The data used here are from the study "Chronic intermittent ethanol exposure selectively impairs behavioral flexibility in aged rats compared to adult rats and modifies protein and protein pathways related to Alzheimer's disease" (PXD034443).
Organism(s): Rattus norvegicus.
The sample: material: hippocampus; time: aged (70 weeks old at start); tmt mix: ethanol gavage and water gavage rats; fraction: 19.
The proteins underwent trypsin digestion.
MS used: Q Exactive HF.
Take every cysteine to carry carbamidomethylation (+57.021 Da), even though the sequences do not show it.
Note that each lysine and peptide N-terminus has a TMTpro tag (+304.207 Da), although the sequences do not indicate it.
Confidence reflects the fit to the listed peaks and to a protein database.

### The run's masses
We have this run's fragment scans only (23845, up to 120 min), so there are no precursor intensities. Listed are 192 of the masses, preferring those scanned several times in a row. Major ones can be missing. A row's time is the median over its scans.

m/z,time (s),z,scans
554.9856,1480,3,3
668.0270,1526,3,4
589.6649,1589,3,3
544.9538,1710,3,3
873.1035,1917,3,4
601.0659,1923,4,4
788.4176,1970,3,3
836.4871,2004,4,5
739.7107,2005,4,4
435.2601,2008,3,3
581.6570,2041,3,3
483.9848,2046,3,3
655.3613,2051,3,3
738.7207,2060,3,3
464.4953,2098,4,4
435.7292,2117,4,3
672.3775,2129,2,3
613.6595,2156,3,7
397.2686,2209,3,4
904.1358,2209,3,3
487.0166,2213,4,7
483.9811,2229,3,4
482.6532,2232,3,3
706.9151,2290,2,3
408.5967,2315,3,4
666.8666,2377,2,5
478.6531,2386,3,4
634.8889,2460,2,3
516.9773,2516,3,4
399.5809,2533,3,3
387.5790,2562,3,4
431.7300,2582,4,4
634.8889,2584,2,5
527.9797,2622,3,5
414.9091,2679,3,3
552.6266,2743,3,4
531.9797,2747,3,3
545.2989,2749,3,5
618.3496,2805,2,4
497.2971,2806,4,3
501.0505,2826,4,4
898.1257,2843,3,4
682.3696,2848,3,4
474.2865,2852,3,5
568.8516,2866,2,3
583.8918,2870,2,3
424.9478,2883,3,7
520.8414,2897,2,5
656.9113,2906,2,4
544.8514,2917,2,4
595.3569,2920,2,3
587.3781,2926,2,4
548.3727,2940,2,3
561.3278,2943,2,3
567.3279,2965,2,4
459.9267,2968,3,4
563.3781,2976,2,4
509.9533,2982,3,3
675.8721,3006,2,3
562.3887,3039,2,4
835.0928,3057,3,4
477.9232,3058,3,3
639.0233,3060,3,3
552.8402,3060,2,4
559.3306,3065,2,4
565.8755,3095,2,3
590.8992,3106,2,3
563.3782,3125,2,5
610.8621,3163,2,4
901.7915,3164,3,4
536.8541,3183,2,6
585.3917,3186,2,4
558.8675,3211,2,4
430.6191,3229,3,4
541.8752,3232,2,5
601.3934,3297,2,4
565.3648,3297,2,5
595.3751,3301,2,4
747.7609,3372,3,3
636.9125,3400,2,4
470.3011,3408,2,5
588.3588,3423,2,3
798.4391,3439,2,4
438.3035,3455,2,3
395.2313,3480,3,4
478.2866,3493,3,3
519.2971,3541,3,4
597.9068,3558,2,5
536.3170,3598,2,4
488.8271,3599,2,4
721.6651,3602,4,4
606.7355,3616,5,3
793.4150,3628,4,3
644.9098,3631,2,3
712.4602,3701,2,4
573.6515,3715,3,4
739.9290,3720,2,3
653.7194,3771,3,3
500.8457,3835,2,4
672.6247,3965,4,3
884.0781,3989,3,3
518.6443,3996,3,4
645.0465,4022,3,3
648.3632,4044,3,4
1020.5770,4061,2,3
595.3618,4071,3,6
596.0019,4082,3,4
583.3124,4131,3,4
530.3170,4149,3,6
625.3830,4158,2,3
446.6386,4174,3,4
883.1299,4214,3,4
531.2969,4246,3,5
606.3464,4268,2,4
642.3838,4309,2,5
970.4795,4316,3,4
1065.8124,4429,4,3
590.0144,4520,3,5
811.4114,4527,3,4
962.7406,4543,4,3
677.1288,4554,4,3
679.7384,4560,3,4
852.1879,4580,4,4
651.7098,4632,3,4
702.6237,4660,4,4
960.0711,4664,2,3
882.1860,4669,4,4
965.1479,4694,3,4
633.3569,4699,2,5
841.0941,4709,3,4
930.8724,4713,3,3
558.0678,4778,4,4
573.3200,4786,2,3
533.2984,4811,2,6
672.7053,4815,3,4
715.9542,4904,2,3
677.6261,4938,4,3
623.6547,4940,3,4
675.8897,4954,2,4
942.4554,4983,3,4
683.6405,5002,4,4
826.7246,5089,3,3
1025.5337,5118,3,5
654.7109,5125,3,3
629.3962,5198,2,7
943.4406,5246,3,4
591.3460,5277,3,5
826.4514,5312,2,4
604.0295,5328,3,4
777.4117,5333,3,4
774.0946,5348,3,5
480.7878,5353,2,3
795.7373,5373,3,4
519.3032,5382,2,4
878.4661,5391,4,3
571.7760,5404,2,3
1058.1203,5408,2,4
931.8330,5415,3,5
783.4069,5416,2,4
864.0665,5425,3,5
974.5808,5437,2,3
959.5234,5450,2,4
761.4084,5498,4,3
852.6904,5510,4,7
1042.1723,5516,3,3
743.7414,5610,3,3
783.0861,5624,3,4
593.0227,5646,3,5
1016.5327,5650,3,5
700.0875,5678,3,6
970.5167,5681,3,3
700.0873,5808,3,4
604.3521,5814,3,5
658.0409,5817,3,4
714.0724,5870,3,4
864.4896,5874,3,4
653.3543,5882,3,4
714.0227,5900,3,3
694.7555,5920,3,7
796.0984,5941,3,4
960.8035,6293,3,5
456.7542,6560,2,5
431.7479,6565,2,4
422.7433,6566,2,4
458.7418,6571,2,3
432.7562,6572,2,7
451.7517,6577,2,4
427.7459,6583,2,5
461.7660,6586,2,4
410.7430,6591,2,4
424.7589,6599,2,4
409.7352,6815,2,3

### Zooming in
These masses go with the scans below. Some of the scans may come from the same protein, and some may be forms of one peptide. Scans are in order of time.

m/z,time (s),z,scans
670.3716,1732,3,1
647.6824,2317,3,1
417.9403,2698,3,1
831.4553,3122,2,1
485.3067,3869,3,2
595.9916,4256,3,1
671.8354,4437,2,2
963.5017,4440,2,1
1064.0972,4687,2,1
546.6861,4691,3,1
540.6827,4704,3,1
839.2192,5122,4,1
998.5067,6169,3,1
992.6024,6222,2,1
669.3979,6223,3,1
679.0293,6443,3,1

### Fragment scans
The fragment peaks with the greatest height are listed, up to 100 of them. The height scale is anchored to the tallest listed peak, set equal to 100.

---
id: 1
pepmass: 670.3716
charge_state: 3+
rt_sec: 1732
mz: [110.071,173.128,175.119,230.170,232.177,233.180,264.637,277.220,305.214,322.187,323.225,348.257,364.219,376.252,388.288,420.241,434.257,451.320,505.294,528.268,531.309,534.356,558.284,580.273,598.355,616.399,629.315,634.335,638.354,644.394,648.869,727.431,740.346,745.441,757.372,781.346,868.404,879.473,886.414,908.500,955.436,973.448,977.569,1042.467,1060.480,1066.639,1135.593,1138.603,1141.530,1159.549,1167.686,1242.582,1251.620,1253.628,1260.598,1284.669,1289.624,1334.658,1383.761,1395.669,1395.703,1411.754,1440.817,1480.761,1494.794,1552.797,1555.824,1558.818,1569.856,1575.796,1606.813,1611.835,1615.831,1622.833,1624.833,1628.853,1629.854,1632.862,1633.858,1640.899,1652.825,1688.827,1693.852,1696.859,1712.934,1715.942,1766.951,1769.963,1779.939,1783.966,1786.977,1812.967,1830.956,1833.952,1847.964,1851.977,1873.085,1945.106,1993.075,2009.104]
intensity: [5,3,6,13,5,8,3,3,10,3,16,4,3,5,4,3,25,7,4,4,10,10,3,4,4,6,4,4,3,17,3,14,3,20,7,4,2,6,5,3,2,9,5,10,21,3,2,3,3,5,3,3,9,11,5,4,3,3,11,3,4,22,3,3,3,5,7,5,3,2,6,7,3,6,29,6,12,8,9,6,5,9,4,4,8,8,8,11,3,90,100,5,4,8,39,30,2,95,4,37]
Top hit: AEEKTEDM[Oxidation]K
Probability correct: 90%
Could also be: none in contention
Protein: Syntaxin-binding protein 6 (Stxbp6, A0A8I6AIW8)
Assignments:
305.214  whole tag
348.257  a1
376.252  b1
451.320  y1
505.294  b2
534.356  y2-CH4SO
598.355  y2
634.335  b3
648.869  b6++
879.473  y5-CH4SO
1066.639  b4
1167.686  b5
1383.761  a7
1411.754  b7
1440.817  y7-CH4SO
1494.794  b8-CH4SO
1569.856  y8-CH4SO
1633.858  y8
2009.104  p

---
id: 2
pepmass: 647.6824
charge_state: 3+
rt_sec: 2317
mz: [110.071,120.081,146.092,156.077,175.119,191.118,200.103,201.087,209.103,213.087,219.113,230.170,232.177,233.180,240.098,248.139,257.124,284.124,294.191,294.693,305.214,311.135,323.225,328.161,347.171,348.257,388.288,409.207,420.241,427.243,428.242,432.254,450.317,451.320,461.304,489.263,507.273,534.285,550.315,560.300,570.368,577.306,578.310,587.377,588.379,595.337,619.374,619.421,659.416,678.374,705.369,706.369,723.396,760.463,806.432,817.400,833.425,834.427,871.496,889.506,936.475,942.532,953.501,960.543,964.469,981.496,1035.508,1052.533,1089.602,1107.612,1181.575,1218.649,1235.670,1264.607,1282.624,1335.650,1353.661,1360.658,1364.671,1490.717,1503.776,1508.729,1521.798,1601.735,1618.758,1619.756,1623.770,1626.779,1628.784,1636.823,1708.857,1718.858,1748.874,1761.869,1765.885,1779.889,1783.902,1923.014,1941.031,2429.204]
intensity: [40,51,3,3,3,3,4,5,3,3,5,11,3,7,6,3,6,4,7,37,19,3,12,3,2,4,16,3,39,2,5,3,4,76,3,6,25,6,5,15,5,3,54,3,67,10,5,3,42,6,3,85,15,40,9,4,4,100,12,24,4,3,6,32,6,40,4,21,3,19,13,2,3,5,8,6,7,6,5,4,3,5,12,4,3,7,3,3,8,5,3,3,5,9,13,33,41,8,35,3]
Top hit: N[Deamidated]SAQQFAETAHK
Probability correct: 99%
Could also be: none in contention
Protein: Syntaxin-binding protein 6 (Stxbp6, A0A8I6AIW8)
Assignments:
110.071  immonium H
120.081  immonium F
191.118  int. FA-CO
200.103  int. AQ
201.087  int. AE
209.103  int. AH
219.113  int. FA
257.124  int. QQ
294.693  y2++
305.214  whole tag
328.161  int. AQQ
347.171  int. QFA
420.241  b1
451.320  y1
489.263  b2-H2O
507.273  b2
550.315  a3
560.300  b3-H2O
570.368  y2-H2O
578.310  b3
588.379  y2
659.416  y3
678.374  a4
706.369  b4
760.463  y4
806.432  a5
817.400  b5-NH3
834.427  b5
871.496  y5-H2O
889.506  y5
942.532  y6-H2O
953.501  a6
960.543  y6
964.469  b6-NH3
981.496  b6
1035.508  b7-NH3
1052.533  b7
1089.602  y7-H2O
1107.612  y7
1181.575  b8
1218.649  y8-NH3
1235.670  y8
1264.607  b9-H2O
1282.624  b9
1335.650  b10-H2O
1353.661  b10
1490.717  b11
1503.776  y11-H2O
1521.798  y11
1941.031  p

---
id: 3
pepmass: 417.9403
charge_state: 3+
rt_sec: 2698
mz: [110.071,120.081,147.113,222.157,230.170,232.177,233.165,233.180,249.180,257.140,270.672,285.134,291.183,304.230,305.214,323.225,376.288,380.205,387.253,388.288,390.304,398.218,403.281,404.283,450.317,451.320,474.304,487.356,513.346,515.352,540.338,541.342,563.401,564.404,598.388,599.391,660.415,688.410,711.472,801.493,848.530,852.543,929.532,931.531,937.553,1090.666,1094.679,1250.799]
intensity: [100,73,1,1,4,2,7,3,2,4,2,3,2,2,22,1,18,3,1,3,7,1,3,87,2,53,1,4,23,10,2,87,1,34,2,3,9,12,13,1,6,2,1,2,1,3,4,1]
Top hit: none found

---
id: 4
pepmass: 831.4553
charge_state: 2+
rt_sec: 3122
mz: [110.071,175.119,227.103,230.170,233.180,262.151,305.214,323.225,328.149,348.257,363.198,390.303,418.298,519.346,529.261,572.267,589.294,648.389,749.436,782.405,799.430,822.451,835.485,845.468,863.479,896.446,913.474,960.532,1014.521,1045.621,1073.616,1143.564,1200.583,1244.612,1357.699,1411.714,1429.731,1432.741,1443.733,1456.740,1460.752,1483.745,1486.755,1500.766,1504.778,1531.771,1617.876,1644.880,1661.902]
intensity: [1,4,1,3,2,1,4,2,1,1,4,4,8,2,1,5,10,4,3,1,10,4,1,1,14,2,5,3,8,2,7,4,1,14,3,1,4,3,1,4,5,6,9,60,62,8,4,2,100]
Top hit: LTETNPIPETSR
Probability correct: 99%
Could also be: none in contention
Protein: Potassium voltage-gated channel subfamily B member 1 (Kcnb1, P15387)
Assignments:
175.119  y1
262.151  y2
305.214  whole tag
328.149  int. PET
363.198  y3
390.303  a1
418.298  b1
519.346  b2
572.267  y5-NH3
589.294  y5
648.389  b3
749.436  b4
782.405  y7-NH3
799.430  y7
822.451  p-H2O++
835.485  a5
845.468  b5-H2O
863.479  b5
896.446  y8-NH3
913.474  y8
960.532  b6
1014.521  y9
1045.621  a7
1073.616  b7
1143.564  y10
1244.612  y11
1661.902  p

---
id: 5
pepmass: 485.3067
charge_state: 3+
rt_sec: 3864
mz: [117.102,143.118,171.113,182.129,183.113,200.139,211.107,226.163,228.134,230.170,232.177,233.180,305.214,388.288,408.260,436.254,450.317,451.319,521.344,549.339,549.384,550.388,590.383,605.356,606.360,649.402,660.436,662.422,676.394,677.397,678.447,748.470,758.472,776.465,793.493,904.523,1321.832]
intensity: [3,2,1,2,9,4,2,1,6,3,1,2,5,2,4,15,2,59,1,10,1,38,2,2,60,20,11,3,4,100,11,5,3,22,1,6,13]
Top hit: MLGAVQVK
Probability correct: 99%
Could also be: none in contention
Protein: Syntaxin-binding protein 6 (Stxbp6, A0A8I6AIW8)
Assignments:
143.118  int. LG-CO
171.113  int. LG
200.139  int. VQ-CO
226.163  y1++
228.134  int. VQ
305.214  whole tag
408.260  a1
436.254  b1
451.319  y1
521.344  a2
549.339  b2
550.388  y2
606.360  b3
649.402  a4
660.436  y3-H2O
677.397  b4
678.447  y3
748.470  a5
776.465  b5
904.523  b6

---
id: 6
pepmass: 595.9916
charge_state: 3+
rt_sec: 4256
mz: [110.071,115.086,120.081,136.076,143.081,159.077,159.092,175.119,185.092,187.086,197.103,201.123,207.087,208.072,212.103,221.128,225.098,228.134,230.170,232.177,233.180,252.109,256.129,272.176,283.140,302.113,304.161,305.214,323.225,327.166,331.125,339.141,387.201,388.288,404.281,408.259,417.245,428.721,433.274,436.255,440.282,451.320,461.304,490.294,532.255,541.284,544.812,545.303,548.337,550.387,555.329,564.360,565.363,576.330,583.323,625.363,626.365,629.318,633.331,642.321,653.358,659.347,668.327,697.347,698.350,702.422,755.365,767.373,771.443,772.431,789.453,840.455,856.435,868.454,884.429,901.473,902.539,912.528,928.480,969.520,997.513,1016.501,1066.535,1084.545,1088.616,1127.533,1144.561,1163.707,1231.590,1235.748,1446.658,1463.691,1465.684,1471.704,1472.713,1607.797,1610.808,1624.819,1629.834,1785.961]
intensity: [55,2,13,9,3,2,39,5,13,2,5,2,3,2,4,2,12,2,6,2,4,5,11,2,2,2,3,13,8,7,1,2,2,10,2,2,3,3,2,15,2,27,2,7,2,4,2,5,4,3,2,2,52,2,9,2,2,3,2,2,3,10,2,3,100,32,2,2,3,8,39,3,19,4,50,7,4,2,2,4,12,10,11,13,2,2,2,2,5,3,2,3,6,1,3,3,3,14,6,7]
Top hit: MFDWISHNK
Probability correct: 99%
Could also be: none in contention
Protein: Kalirin (Kalrn, P97924)
Assignments:
110.071  immonium H
120.081  immonium F
159.092  immonium W
197.103  int. SH-CO
201.123  int. IS
207.087  int. SH-H2O
225.098  int. SH
252.109  int. HN
302.113  int. DW
305.214  whole tag
339.141  int. SHN
387.201  int. WIS
408.259  a1
436.255  b1
451.320  y1
544.812  y6++
548.337  y2-NH3
555.329  a2
565.363  y2
583.323  b2
668.327  b8++
698.350  b3
702.422  y3
771.443  y4-H2O
772.431  y4-NH3
789.453  y4
856.435  a4
884.429  b4
902.539  y5
969.520  a5
997.513  b5
1066.535  b6-H2O
1084.545  b6
1088.616  y6
1785.961  p

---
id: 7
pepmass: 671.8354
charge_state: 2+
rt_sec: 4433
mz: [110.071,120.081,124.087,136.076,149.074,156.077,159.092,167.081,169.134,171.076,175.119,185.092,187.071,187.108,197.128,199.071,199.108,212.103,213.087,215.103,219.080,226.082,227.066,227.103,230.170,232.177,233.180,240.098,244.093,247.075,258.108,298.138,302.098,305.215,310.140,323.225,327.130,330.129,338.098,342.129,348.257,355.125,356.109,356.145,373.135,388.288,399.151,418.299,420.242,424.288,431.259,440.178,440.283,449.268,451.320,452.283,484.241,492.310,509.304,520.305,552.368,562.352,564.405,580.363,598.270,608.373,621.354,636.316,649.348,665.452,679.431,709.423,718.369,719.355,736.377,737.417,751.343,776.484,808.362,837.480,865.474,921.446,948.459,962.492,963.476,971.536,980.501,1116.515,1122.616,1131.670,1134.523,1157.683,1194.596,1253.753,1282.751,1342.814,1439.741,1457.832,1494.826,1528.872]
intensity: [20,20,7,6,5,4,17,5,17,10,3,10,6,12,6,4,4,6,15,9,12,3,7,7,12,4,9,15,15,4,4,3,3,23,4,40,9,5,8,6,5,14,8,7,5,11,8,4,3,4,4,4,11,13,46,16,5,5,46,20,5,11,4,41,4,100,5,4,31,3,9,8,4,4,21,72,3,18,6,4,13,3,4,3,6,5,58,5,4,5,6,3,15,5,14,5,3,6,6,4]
Top hit: unassigned

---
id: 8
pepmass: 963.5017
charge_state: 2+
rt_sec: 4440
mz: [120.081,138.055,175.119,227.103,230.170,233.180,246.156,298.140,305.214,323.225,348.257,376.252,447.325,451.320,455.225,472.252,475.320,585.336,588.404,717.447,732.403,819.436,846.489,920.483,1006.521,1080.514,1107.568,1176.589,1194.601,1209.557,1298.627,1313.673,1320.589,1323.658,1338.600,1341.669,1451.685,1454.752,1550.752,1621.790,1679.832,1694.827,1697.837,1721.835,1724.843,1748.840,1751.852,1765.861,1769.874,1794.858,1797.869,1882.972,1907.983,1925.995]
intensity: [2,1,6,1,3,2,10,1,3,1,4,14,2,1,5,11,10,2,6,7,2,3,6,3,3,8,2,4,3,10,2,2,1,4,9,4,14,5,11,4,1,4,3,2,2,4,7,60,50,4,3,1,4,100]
Top hit: AVLEECTSFIPEAR
Probability correct: 99%
Could also be: none in contention
Protein: UMP-CMP kinase 2, mitochondrial (Cmpk2, D3ZC63)
Assignments:
120.081  immonium F
175.119  y1
227.103  int. PE
246.156  y2
298.140  int. PEA
305.214  whole tag
348.257  a1
376.252  b1
447.325  a2
455.225  y4-NH3
472.252  y4
475.320  b2
585.336  y5
588.404  b3
717.447  b4
732.403  y6
819.436  y7
846.489  b5
920.483  y8
1006.521  b6
1080.514  y9
1107.568  b7
1176.589  b8-H2O
1194.601  b8
1209.557  y10
1313.673  a9
1320.589  y11-H2O
1323.658  b9-H2O
1338.600  y11
1341.669  b9
1451.685  y12
1454.752  b10
1550.752  y13
1925.995  p

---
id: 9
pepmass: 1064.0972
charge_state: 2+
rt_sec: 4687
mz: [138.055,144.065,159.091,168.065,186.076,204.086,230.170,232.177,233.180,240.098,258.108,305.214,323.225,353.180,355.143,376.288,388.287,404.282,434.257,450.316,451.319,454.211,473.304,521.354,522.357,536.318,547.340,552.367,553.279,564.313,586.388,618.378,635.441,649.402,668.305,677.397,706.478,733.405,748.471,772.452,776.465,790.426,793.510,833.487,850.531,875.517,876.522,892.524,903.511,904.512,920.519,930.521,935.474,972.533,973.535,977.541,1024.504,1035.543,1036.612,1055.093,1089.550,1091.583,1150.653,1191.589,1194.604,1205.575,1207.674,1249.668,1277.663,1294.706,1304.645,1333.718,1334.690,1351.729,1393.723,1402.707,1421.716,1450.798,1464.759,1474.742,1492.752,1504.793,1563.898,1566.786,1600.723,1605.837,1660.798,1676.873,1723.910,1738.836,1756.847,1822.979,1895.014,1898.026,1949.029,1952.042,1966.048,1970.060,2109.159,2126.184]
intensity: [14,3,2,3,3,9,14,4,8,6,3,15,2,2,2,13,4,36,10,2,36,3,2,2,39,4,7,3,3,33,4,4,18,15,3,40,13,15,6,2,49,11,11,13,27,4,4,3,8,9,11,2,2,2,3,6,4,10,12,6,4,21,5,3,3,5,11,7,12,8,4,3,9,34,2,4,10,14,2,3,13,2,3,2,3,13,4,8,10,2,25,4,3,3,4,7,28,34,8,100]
Top hit: VCIVGSGNWGSAIAK
Probability correct: 99%
Could also be: none in contention
Protein: Glycerol-3-phosphate dehydrogenase [NAD(+)], cytoplasmic (Gpd1, O35077)
Assignments:
159.091  immonium W
305.214  whole tag
376.288  a1
404.282  b1
451.319  y1
522.357  y2
536.318  a2
564.313  b2
635.441  y3
649.402  a3
677.397  b3
706.478  y4
748.471  a4
776.465  b4
793.510  y5
833.487  b5
850.531  y6
892.524  a6
920.519  b6
977.541  b7
1036.612  y7
1055.093  p-H2O++
1091.583  b8
1150.653  y8
1207.674  y9
1249.668  a9
1277.663  b9
1294.706  y10
1333.718  y11-H2O
1334.690  b10
1351.729  y11
1393.723  a11
1421.716  b11
1450.798  y12
1464.759  a12
1474.742  b12-H2O
1492.752  b12
1605.837  b13
1676.873  b14
1723.910  y14

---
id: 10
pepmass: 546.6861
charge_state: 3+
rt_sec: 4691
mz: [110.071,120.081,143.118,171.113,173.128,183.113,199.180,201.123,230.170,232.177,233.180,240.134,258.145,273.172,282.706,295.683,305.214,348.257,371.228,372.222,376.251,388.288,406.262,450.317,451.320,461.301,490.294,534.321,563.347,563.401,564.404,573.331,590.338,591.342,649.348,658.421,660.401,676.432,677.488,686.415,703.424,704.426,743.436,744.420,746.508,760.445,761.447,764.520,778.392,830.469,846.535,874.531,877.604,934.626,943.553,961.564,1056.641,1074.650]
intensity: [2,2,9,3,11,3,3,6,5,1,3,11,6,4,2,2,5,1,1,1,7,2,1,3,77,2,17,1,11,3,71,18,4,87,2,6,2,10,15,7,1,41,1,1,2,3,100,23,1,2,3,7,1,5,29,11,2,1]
Top hit: ANTIGISLIK
Probability correct: 99%
Could also be: none in contention
Protein: Glycerol-3-phosphate dehydrogenase [NAD(+)], cytoplasmic (Gpd1, O35077)
Assignments:
143.118  int. IG-CO
171.113  int. IG
173.128  int. IS-CO
183.113  int. IS-H2O
201.123  int. IS
240.134  int. GIS-H2O
258.145  int. GIS
282.706  y2++
305.214  whole tag
348.257  a1
371.228  int. IGIS
376.251  b1
451.320  y1
490.294  b2
563.347  a3
564.404  y2
573.331  b3-H2O
591.342  b3
676.432  a4
677.488  y3
686.415  b4-H2O
704.426  b4
743.436  b5-H2O
744.420  b5-NH3
746.508  y4-H2O
761.447  b5
764.520  y4
846.535  a6
874.531  b6
877.604  y5
934.626  y6
943.553  b7-H2O
961.564  b7
1056.641  b8-H2O
1074.650  b8

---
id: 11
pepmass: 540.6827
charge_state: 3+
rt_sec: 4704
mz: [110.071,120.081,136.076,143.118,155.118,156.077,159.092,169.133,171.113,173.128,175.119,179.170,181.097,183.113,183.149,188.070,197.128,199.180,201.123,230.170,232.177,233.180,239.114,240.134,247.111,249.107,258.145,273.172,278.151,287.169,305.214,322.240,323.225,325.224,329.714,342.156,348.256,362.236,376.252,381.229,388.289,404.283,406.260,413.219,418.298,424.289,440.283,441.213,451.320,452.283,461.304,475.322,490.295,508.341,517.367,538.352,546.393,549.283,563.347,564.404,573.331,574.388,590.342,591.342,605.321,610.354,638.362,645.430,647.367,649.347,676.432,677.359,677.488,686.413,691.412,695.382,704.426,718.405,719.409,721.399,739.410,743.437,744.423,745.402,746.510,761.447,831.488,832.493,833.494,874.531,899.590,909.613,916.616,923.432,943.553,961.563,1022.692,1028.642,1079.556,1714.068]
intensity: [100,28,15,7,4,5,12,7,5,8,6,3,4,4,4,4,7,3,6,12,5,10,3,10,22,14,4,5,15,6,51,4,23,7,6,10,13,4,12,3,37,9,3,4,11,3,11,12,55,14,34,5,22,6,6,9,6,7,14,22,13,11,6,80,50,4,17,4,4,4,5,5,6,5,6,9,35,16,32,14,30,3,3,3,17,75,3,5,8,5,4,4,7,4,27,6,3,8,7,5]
Against scan 10, the neutral mass is about 18.01 Da lighter. Shared peaks include that scan's b2, b3, b4, b5, b6, y1, y2 and y3. Moved by the same mass: that scan's b7 to 943.553, y4 to 746.510, y6 to 916.616.
Top hit: ANTIGIS[Dehydrated]LIK
Probability correct: 90%
Could also be: none in contention
Protein: Glycerol-3-phosphate dehydrogenase [NAD(+)], cytoplasmic (Gpd1, O35077)
Assignments:
240.134  int. GIS[Dehydrated]
305.214  whole tag
348.256  a1
376.252  b1
451.320  y1
490.295  b2
546.393  y2-H2O
563.347  a3
564.404  y2
573.331  b3-H2O
591.342  b3
676.432  a4
677.488  y3
686.413  b4-H2O
704.426  b4
743.437  b5-H2O
744.423  b5-NH3
746.510  y4
761.447  b5
874.531  b6
899.590  y6-NH3
916.616  y6
943.553  b7

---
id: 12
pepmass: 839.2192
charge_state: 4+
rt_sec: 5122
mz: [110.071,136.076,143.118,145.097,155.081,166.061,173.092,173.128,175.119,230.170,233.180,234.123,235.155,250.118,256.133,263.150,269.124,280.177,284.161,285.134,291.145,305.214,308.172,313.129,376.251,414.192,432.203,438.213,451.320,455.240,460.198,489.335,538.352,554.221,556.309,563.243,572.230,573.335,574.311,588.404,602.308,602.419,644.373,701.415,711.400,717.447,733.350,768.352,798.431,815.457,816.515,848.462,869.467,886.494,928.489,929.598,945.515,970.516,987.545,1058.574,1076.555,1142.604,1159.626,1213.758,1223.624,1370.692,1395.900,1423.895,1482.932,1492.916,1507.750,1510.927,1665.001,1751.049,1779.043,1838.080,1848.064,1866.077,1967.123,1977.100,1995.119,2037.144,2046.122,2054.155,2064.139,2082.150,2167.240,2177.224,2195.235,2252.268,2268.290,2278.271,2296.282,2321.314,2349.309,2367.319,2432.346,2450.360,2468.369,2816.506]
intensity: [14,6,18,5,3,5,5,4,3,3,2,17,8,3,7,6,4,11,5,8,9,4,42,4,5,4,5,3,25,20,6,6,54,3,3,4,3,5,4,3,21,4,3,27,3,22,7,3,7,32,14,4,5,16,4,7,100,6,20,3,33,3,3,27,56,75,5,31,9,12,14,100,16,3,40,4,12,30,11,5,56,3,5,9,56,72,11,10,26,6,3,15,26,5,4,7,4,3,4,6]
Top hit: ALLDVLQRPLSPGNSESLTATANYSK
Probability correct: 99%
Could also be: none in contention
Protein: Kalirin (Kalrn, P97924)
Assignments:
136.076  immonium Y
145.097  int. TA-CO
155.081  int. PG
173.092  int. TA
269.124  int. PGN
305.214  whole tag
376.251  b1
451.320  y1
489.335  b2
538.352  y2
572.230  int. PGNSES
602.419  b3
701.415  y3
717.447  b4
798.431  y4-NH3
815.457  y4
816.515  b5
869.467  y5-NH3
886.494  y5
929.598  b6
970.516  y6-NH3
987.545  y6
1058.574  y7
1142.604  y8-NH3
1159.626  y8
1213.758  b8
1395.900  a10
1423.895  b10
1482.932  a11
1492.916  b11-H2O
1510.927  b11
1665.001  b13
1751.049  a14
1779.043  b14
1838.080  a15
1848.064  b15-H2O
1866.077  b15
1967.123  a16
1977.100  b16-H2O
1995.119  b16
2054.155  a17
2064.139  b17-H2O
2082.150  b17
2167.240  a18
2177.224  b18-H2O
2195.235  b18
2268.290  a19
2278.271  b19-H2O
2296.282  b19
2349.309  b20-H2O
2367.319  b20
2450.360  b21-H2O
2468.369  b21
2816.506  b24

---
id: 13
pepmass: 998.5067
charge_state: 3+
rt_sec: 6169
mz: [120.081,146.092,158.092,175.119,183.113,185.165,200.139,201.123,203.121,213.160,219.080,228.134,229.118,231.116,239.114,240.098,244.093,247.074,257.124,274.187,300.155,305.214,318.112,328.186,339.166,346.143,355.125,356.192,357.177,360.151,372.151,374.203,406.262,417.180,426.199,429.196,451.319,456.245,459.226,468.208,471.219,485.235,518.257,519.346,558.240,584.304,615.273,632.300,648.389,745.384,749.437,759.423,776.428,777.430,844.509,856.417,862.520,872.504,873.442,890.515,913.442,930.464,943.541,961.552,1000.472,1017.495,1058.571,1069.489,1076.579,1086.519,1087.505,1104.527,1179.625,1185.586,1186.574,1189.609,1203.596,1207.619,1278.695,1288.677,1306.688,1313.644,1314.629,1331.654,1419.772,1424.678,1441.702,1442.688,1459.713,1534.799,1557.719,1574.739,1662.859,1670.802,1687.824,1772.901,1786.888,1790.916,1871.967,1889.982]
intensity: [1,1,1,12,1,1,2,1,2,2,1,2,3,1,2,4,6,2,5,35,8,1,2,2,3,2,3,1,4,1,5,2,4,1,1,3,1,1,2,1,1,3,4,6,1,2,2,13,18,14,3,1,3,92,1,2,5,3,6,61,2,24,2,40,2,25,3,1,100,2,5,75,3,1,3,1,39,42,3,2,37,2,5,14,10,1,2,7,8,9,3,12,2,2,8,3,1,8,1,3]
Top hit: TLEEIADMVLDQQVSSGQLNEDVR
Probability correct: 99%
Could also be: none in contention
Protein: Sodium-driven chloride bicarbonate exchanger (Slc4a10, Q80ZA5)
Assignments:
158.092  y1-NH3
175.119  y1
185.165  int. VL-CO
200.139  int. QV-CO
201.123  int. LD-CO
203.121  int. MV-CO
213.160  int. VL
219.080  int. DM-CO
228.134  int. QV
229.118  int. LD
231.116  int. MV
244.093  int. DQ
247.074  int. DM
257.124  int. QQ
274.187  y2
300.155  int. IAD
305.214  whole tag
318.112  int. ADM
328.186  int. VLD
346.143  int. DMV
356.192  int. QQV
357.177  int. LDQ
360.151  int. SSGQ
372.151  int. DQQ
406.262  b1
417.180  int. ADMV
429.196  int. EIAD
456.245  int. VLDQ
459.226  int. DMVL
471.219  int. DQQV
485.235  int. LDQQ
518.257  y4
519.346  b2
615.273  y5-NH3
632.300  y5
648.389  b3
745.384  y6
749.437  a4
759.423  b4-H2O
777.430  b4
856.417  y7-NH3
862.520  a5
872.504  b5-H2O
873.442  y7
890.515  b5
913.442  y8-NH3
930.464  y8
943.541  b6-H2O
961.552  b6
1000.472  y9-NH3
1017.495  y9
1058.571  b7-H2O
1076.579  b7
1086.519  y10-H2O
1087.505  y10-NH3
1104.527  y10
1179.625  a8
1185.586  y11-H2O
1186.574  y11-NH3
1189.609  b8-H2O
1203.596  y11
1207.619  b8
1278.695  a9
1288.677  b9-H2O
1306.688  b9
1313.644  y12-H2O
1314.629  y12-NH3
1331.654  y12
1419.772  b10
1441.702  y13-H2O
1442.688  y13-NH3
1459.713  y13
1534.799  b11
1557.719  y14-NH3
1574.739  y14
1662.859  b12
1670.802  y15-NH3
1687.824  y15
1772.901  b13-H2O
1786.888  y16
1790.916  b13
1871.967  b14-H2O
1889.982  b14

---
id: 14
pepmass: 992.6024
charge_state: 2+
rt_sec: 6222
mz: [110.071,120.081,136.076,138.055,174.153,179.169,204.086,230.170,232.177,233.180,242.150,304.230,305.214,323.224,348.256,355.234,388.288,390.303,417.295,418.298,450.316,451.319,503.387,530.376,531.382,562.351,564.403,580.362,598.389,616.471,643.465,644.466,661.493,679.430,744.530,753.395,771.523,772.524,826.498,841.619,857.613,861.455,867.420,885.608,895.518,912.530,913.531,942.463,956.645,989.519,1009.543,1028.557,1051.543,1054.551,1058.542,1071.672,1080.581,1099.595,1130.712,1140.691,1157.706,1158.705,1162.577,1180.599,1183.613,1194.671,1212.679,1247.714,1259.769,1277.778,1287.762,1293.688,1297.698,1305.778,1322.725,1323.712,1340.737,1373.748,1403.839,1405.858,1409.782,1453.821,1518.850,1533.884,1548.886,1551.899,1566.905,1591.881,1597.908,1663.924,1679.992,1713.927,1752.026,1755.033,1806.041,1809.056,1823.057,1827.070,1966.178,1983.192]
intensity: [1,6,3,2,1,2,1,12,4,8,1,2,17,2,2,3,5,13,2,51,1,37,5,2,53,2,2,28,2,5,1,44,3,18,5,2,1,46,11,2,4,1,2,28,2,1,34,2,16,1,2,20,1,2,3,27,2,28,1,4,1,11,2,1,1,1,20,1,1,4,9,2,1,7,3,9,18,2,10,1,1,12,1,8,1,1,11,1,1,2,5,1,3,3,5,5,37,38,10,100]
Top hit: LLIQLADSFVEK
Probability correct: 99%
Could also be: none in contention
Protein: Kalirin (Kalrn, P97924)
Assignments:
120.081  immonium F
242.150  int. IQ
305.214  whole tag
355.234  int. LIQ
390.303  a1
418.298  b1
451.319  y1
503.387  a2
531.382  b2
562.351  y2-H2O
580.362  y2
616.471  a3
644.466  b3
679.430  y3
744.530  a4
772.524  b4
826.498  y4
857.613  a5
885.608  b5
895.518  y5-H2O
913.531  y5
956.645  b6
1028.557  y6
1071.672  b7
1099.595  y7
1130.712  a8
1140.691  b8-H2O
1158.705  b8
1194.671  y8-H2O
1212.679  y8
1277.778  a9
1287.762  b9-H2O
1305.778  b9
1322.725  y9-H2O
1323.712  y9-NH3
1340.737  y9
1453.821  y10
1533.884  b11
1548.886  y11-H2O
1566.905  y11

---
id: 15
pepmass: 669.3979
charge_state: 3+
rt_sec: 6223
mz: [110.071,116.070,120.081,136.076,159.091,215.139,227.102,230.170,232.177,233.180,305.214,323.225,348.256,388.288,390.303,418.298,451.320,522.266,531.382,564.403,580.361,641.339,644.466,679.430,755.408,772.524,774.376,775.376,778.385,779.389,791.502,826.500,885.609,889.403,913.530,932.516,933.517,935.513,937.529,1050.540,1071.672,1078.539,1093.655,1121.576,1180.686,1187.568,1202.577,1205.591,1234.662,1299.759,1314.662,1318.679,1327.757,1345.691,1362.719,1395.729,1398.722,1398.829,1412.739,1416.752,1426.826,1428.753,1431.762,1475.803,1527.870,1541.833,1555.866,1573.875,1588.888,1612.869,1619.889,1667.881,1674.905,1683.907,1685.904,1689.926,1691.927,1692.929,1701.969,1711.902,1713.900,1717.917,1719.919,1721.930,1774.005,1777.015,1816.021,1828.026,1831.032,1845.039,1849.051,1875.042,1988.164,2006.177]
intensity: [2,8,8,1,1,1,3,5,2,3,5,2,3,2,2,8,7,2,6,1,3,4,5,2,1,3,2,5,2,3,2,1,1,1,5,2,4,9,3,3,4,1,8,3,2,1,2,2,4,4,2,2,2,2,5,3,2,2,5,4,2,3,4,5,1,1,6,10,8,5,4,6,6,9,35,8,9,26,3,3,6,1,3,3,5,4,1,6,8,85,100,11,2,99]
Top hit: LLIQLADSFVEK plus a sodium ion in place of a proton (+21.982 Da), site not determined
Probability correct: 40%
Could also be: anything else (confidence 60%)
Protein: Kalirin (Kalrn, P97924), if the peptide is right
Assignments:
120.081  immonium F
305.214  whole tag
390.303  a1
418.298  b1
451.320  y1
531.382  b2
580.361  y2
644.466  b3
679.430  y3
772.524  b4
826.500  y4
885.609  b5
913.530  y5
1050.540  y6
1093.655  b7
1121.576  y7
1180.686  b8
1234.662  y8
1299.759  a9
1327.757  b9
1345.691  y9-NH3
1362.719  y9
1398.829  a10
1426.826  b10
1475.803  y10
1527.870  a11
1555.866  b11
1588.888  y11
2006.177  p

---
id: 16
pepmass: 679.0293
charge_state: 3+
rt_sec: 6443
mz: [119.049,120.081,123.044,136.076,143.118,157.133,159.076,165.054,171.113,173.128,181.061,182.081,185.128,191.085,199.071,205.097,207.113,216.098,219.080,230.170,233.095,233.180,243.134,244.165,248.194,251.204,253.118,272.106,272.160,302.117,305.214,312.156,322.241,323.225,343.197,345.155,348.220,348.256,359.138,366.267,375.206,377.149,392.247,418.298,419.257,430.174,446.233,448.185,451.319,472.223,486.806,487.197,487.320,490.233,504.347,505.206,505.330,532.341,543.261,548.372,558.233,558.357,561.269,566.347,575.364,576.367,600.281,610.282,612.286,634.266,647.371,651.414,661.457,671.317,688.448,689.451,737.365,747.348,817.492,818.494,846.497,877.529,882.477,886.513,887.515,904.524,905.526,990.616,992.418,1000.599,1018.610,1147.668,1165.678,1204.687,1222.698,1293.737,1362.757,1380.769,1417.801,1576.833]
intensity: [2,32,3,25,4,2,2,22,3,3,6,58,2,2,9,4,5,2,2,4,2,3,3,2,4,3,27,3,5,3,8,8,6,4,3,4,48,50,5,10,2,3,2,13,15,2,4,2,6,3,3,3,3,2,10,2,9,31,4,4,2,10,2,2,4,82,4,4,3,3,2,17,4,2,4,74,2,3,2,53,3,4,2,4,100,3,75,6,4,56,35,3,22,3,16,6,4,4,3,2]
Top hit: ISAIESLFGASMTGIAY
Probability correct: 99%
Could also be: none in contention
Protein: Sodium-driven chloride bicarbonate exchanger (Slc4a10, Q80ZA5) (or a close relative)
Assignments:
120.081  immonium F
136.076  immonium Y
143.118  int. GI-CO
157.133  int. AI-CO
159.076  int. SA
171.113  int. GI
182.081  y1
185.128  int. AI
191.085  int. SM-CO
205.097  int. FG
216.098  int. GAS
219.080  int. SM
233.095  int. MT
243.134  int. IE
253.118  y2
272.160  int. SAI
305.214  whole tag
343.197  int. TGIA
377.149  int. SMTG
418.298  b1
487.320  b2-H2O
505.330  b2
548.372  a3
558.357  b3-H2O
576.367  b3
661.457  a4
689.451  b4
818.494  b5
877.529  a6
887.515  b6-H2O
905.526  b6
990.616  a7
1000.599  b7-H2O
1018.610  b7
1147.668  b8-H2O
1165.678  b8
1204.687  b9-H2O
1222.698  b9
1293.737  b10
1362.757  b11-H2O
1380.769  b11

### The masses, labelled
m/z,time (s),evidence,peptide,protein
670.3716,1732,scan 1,AEEKTEDM[Oxidation]K,Stxbp6
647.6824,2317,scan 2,N[Deamidated]SAQQFAETAHK,Stxbp6
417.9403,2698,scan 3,unknown,-
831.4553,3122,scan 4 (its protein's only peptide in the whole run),LTETNPIPETSR,Kcnb1 (rests on one peptide)
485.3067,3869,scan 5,MLGAVQVK,Stxbp6
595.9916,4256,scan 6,MFDWISHNK,Kalrn
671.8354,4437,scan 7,unknown,-
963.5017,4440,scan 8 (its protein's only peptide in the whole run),AVLEECTSFIPEAR,Cmpk2 (rests on one peptide)
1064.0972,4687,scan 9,VCIVGSGNWGSAIAK,Gpd1
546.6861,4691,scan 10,ANTIGISLIK,Gpd1
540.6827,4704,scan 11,ANTIGIS[Dehydrated]LIK,Gpd1
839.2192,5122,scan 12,ALLDVLQRPLSPGNSESLTATANYSK,Kalrn
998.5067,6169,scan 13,TLEEIADMVLDQQVSSGQLNEDVR,Slc4a10
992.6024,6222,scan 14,LLIQLADSFVEK,Kalrn
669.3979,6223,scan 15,"LLIQLADSFVEK, carrying a sodium ion in place of a proton (+21.982 Da) at an undetermined site (only a guess)","Kalrn, if the peptide is right"
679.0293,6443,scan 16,ISAIESLFGASMTGIAY,Slc4a10 (or a close relative)

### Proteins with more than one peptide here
- Scans 1, 2 and 5: 3 peptides of Syntaxin-binding protein 6 (Stxbp6, A0A8I6AIW8). These scans cover residues 19-26 and 183-203 of its 242 residues.
- Scans 6, 12 and 14: 3 peptides of Kalirin (Kalrn, P97924). These scans cover residues 304-312, 459-484 and 1163-1174 of its 2959 residues. Scan 15 may belong here too.
- Scans 9, 10 and 11: 2 peptides of Glycerol-3-phosphate dehydrogenase [NAD(+)], cytoplasmic (Gpd1, O35077). These scans cover residues 6-20 and 111-120 of its 349 residues.
- Scans 13 and 16: 2 peptides of Sodium-driven chloride bicarbonate exchanger (Slc4a10, Q80ZA5). These scans cover residues 187-210 and 538-554 of its 1117 residues. 1 of the peptides could also come from a close relative.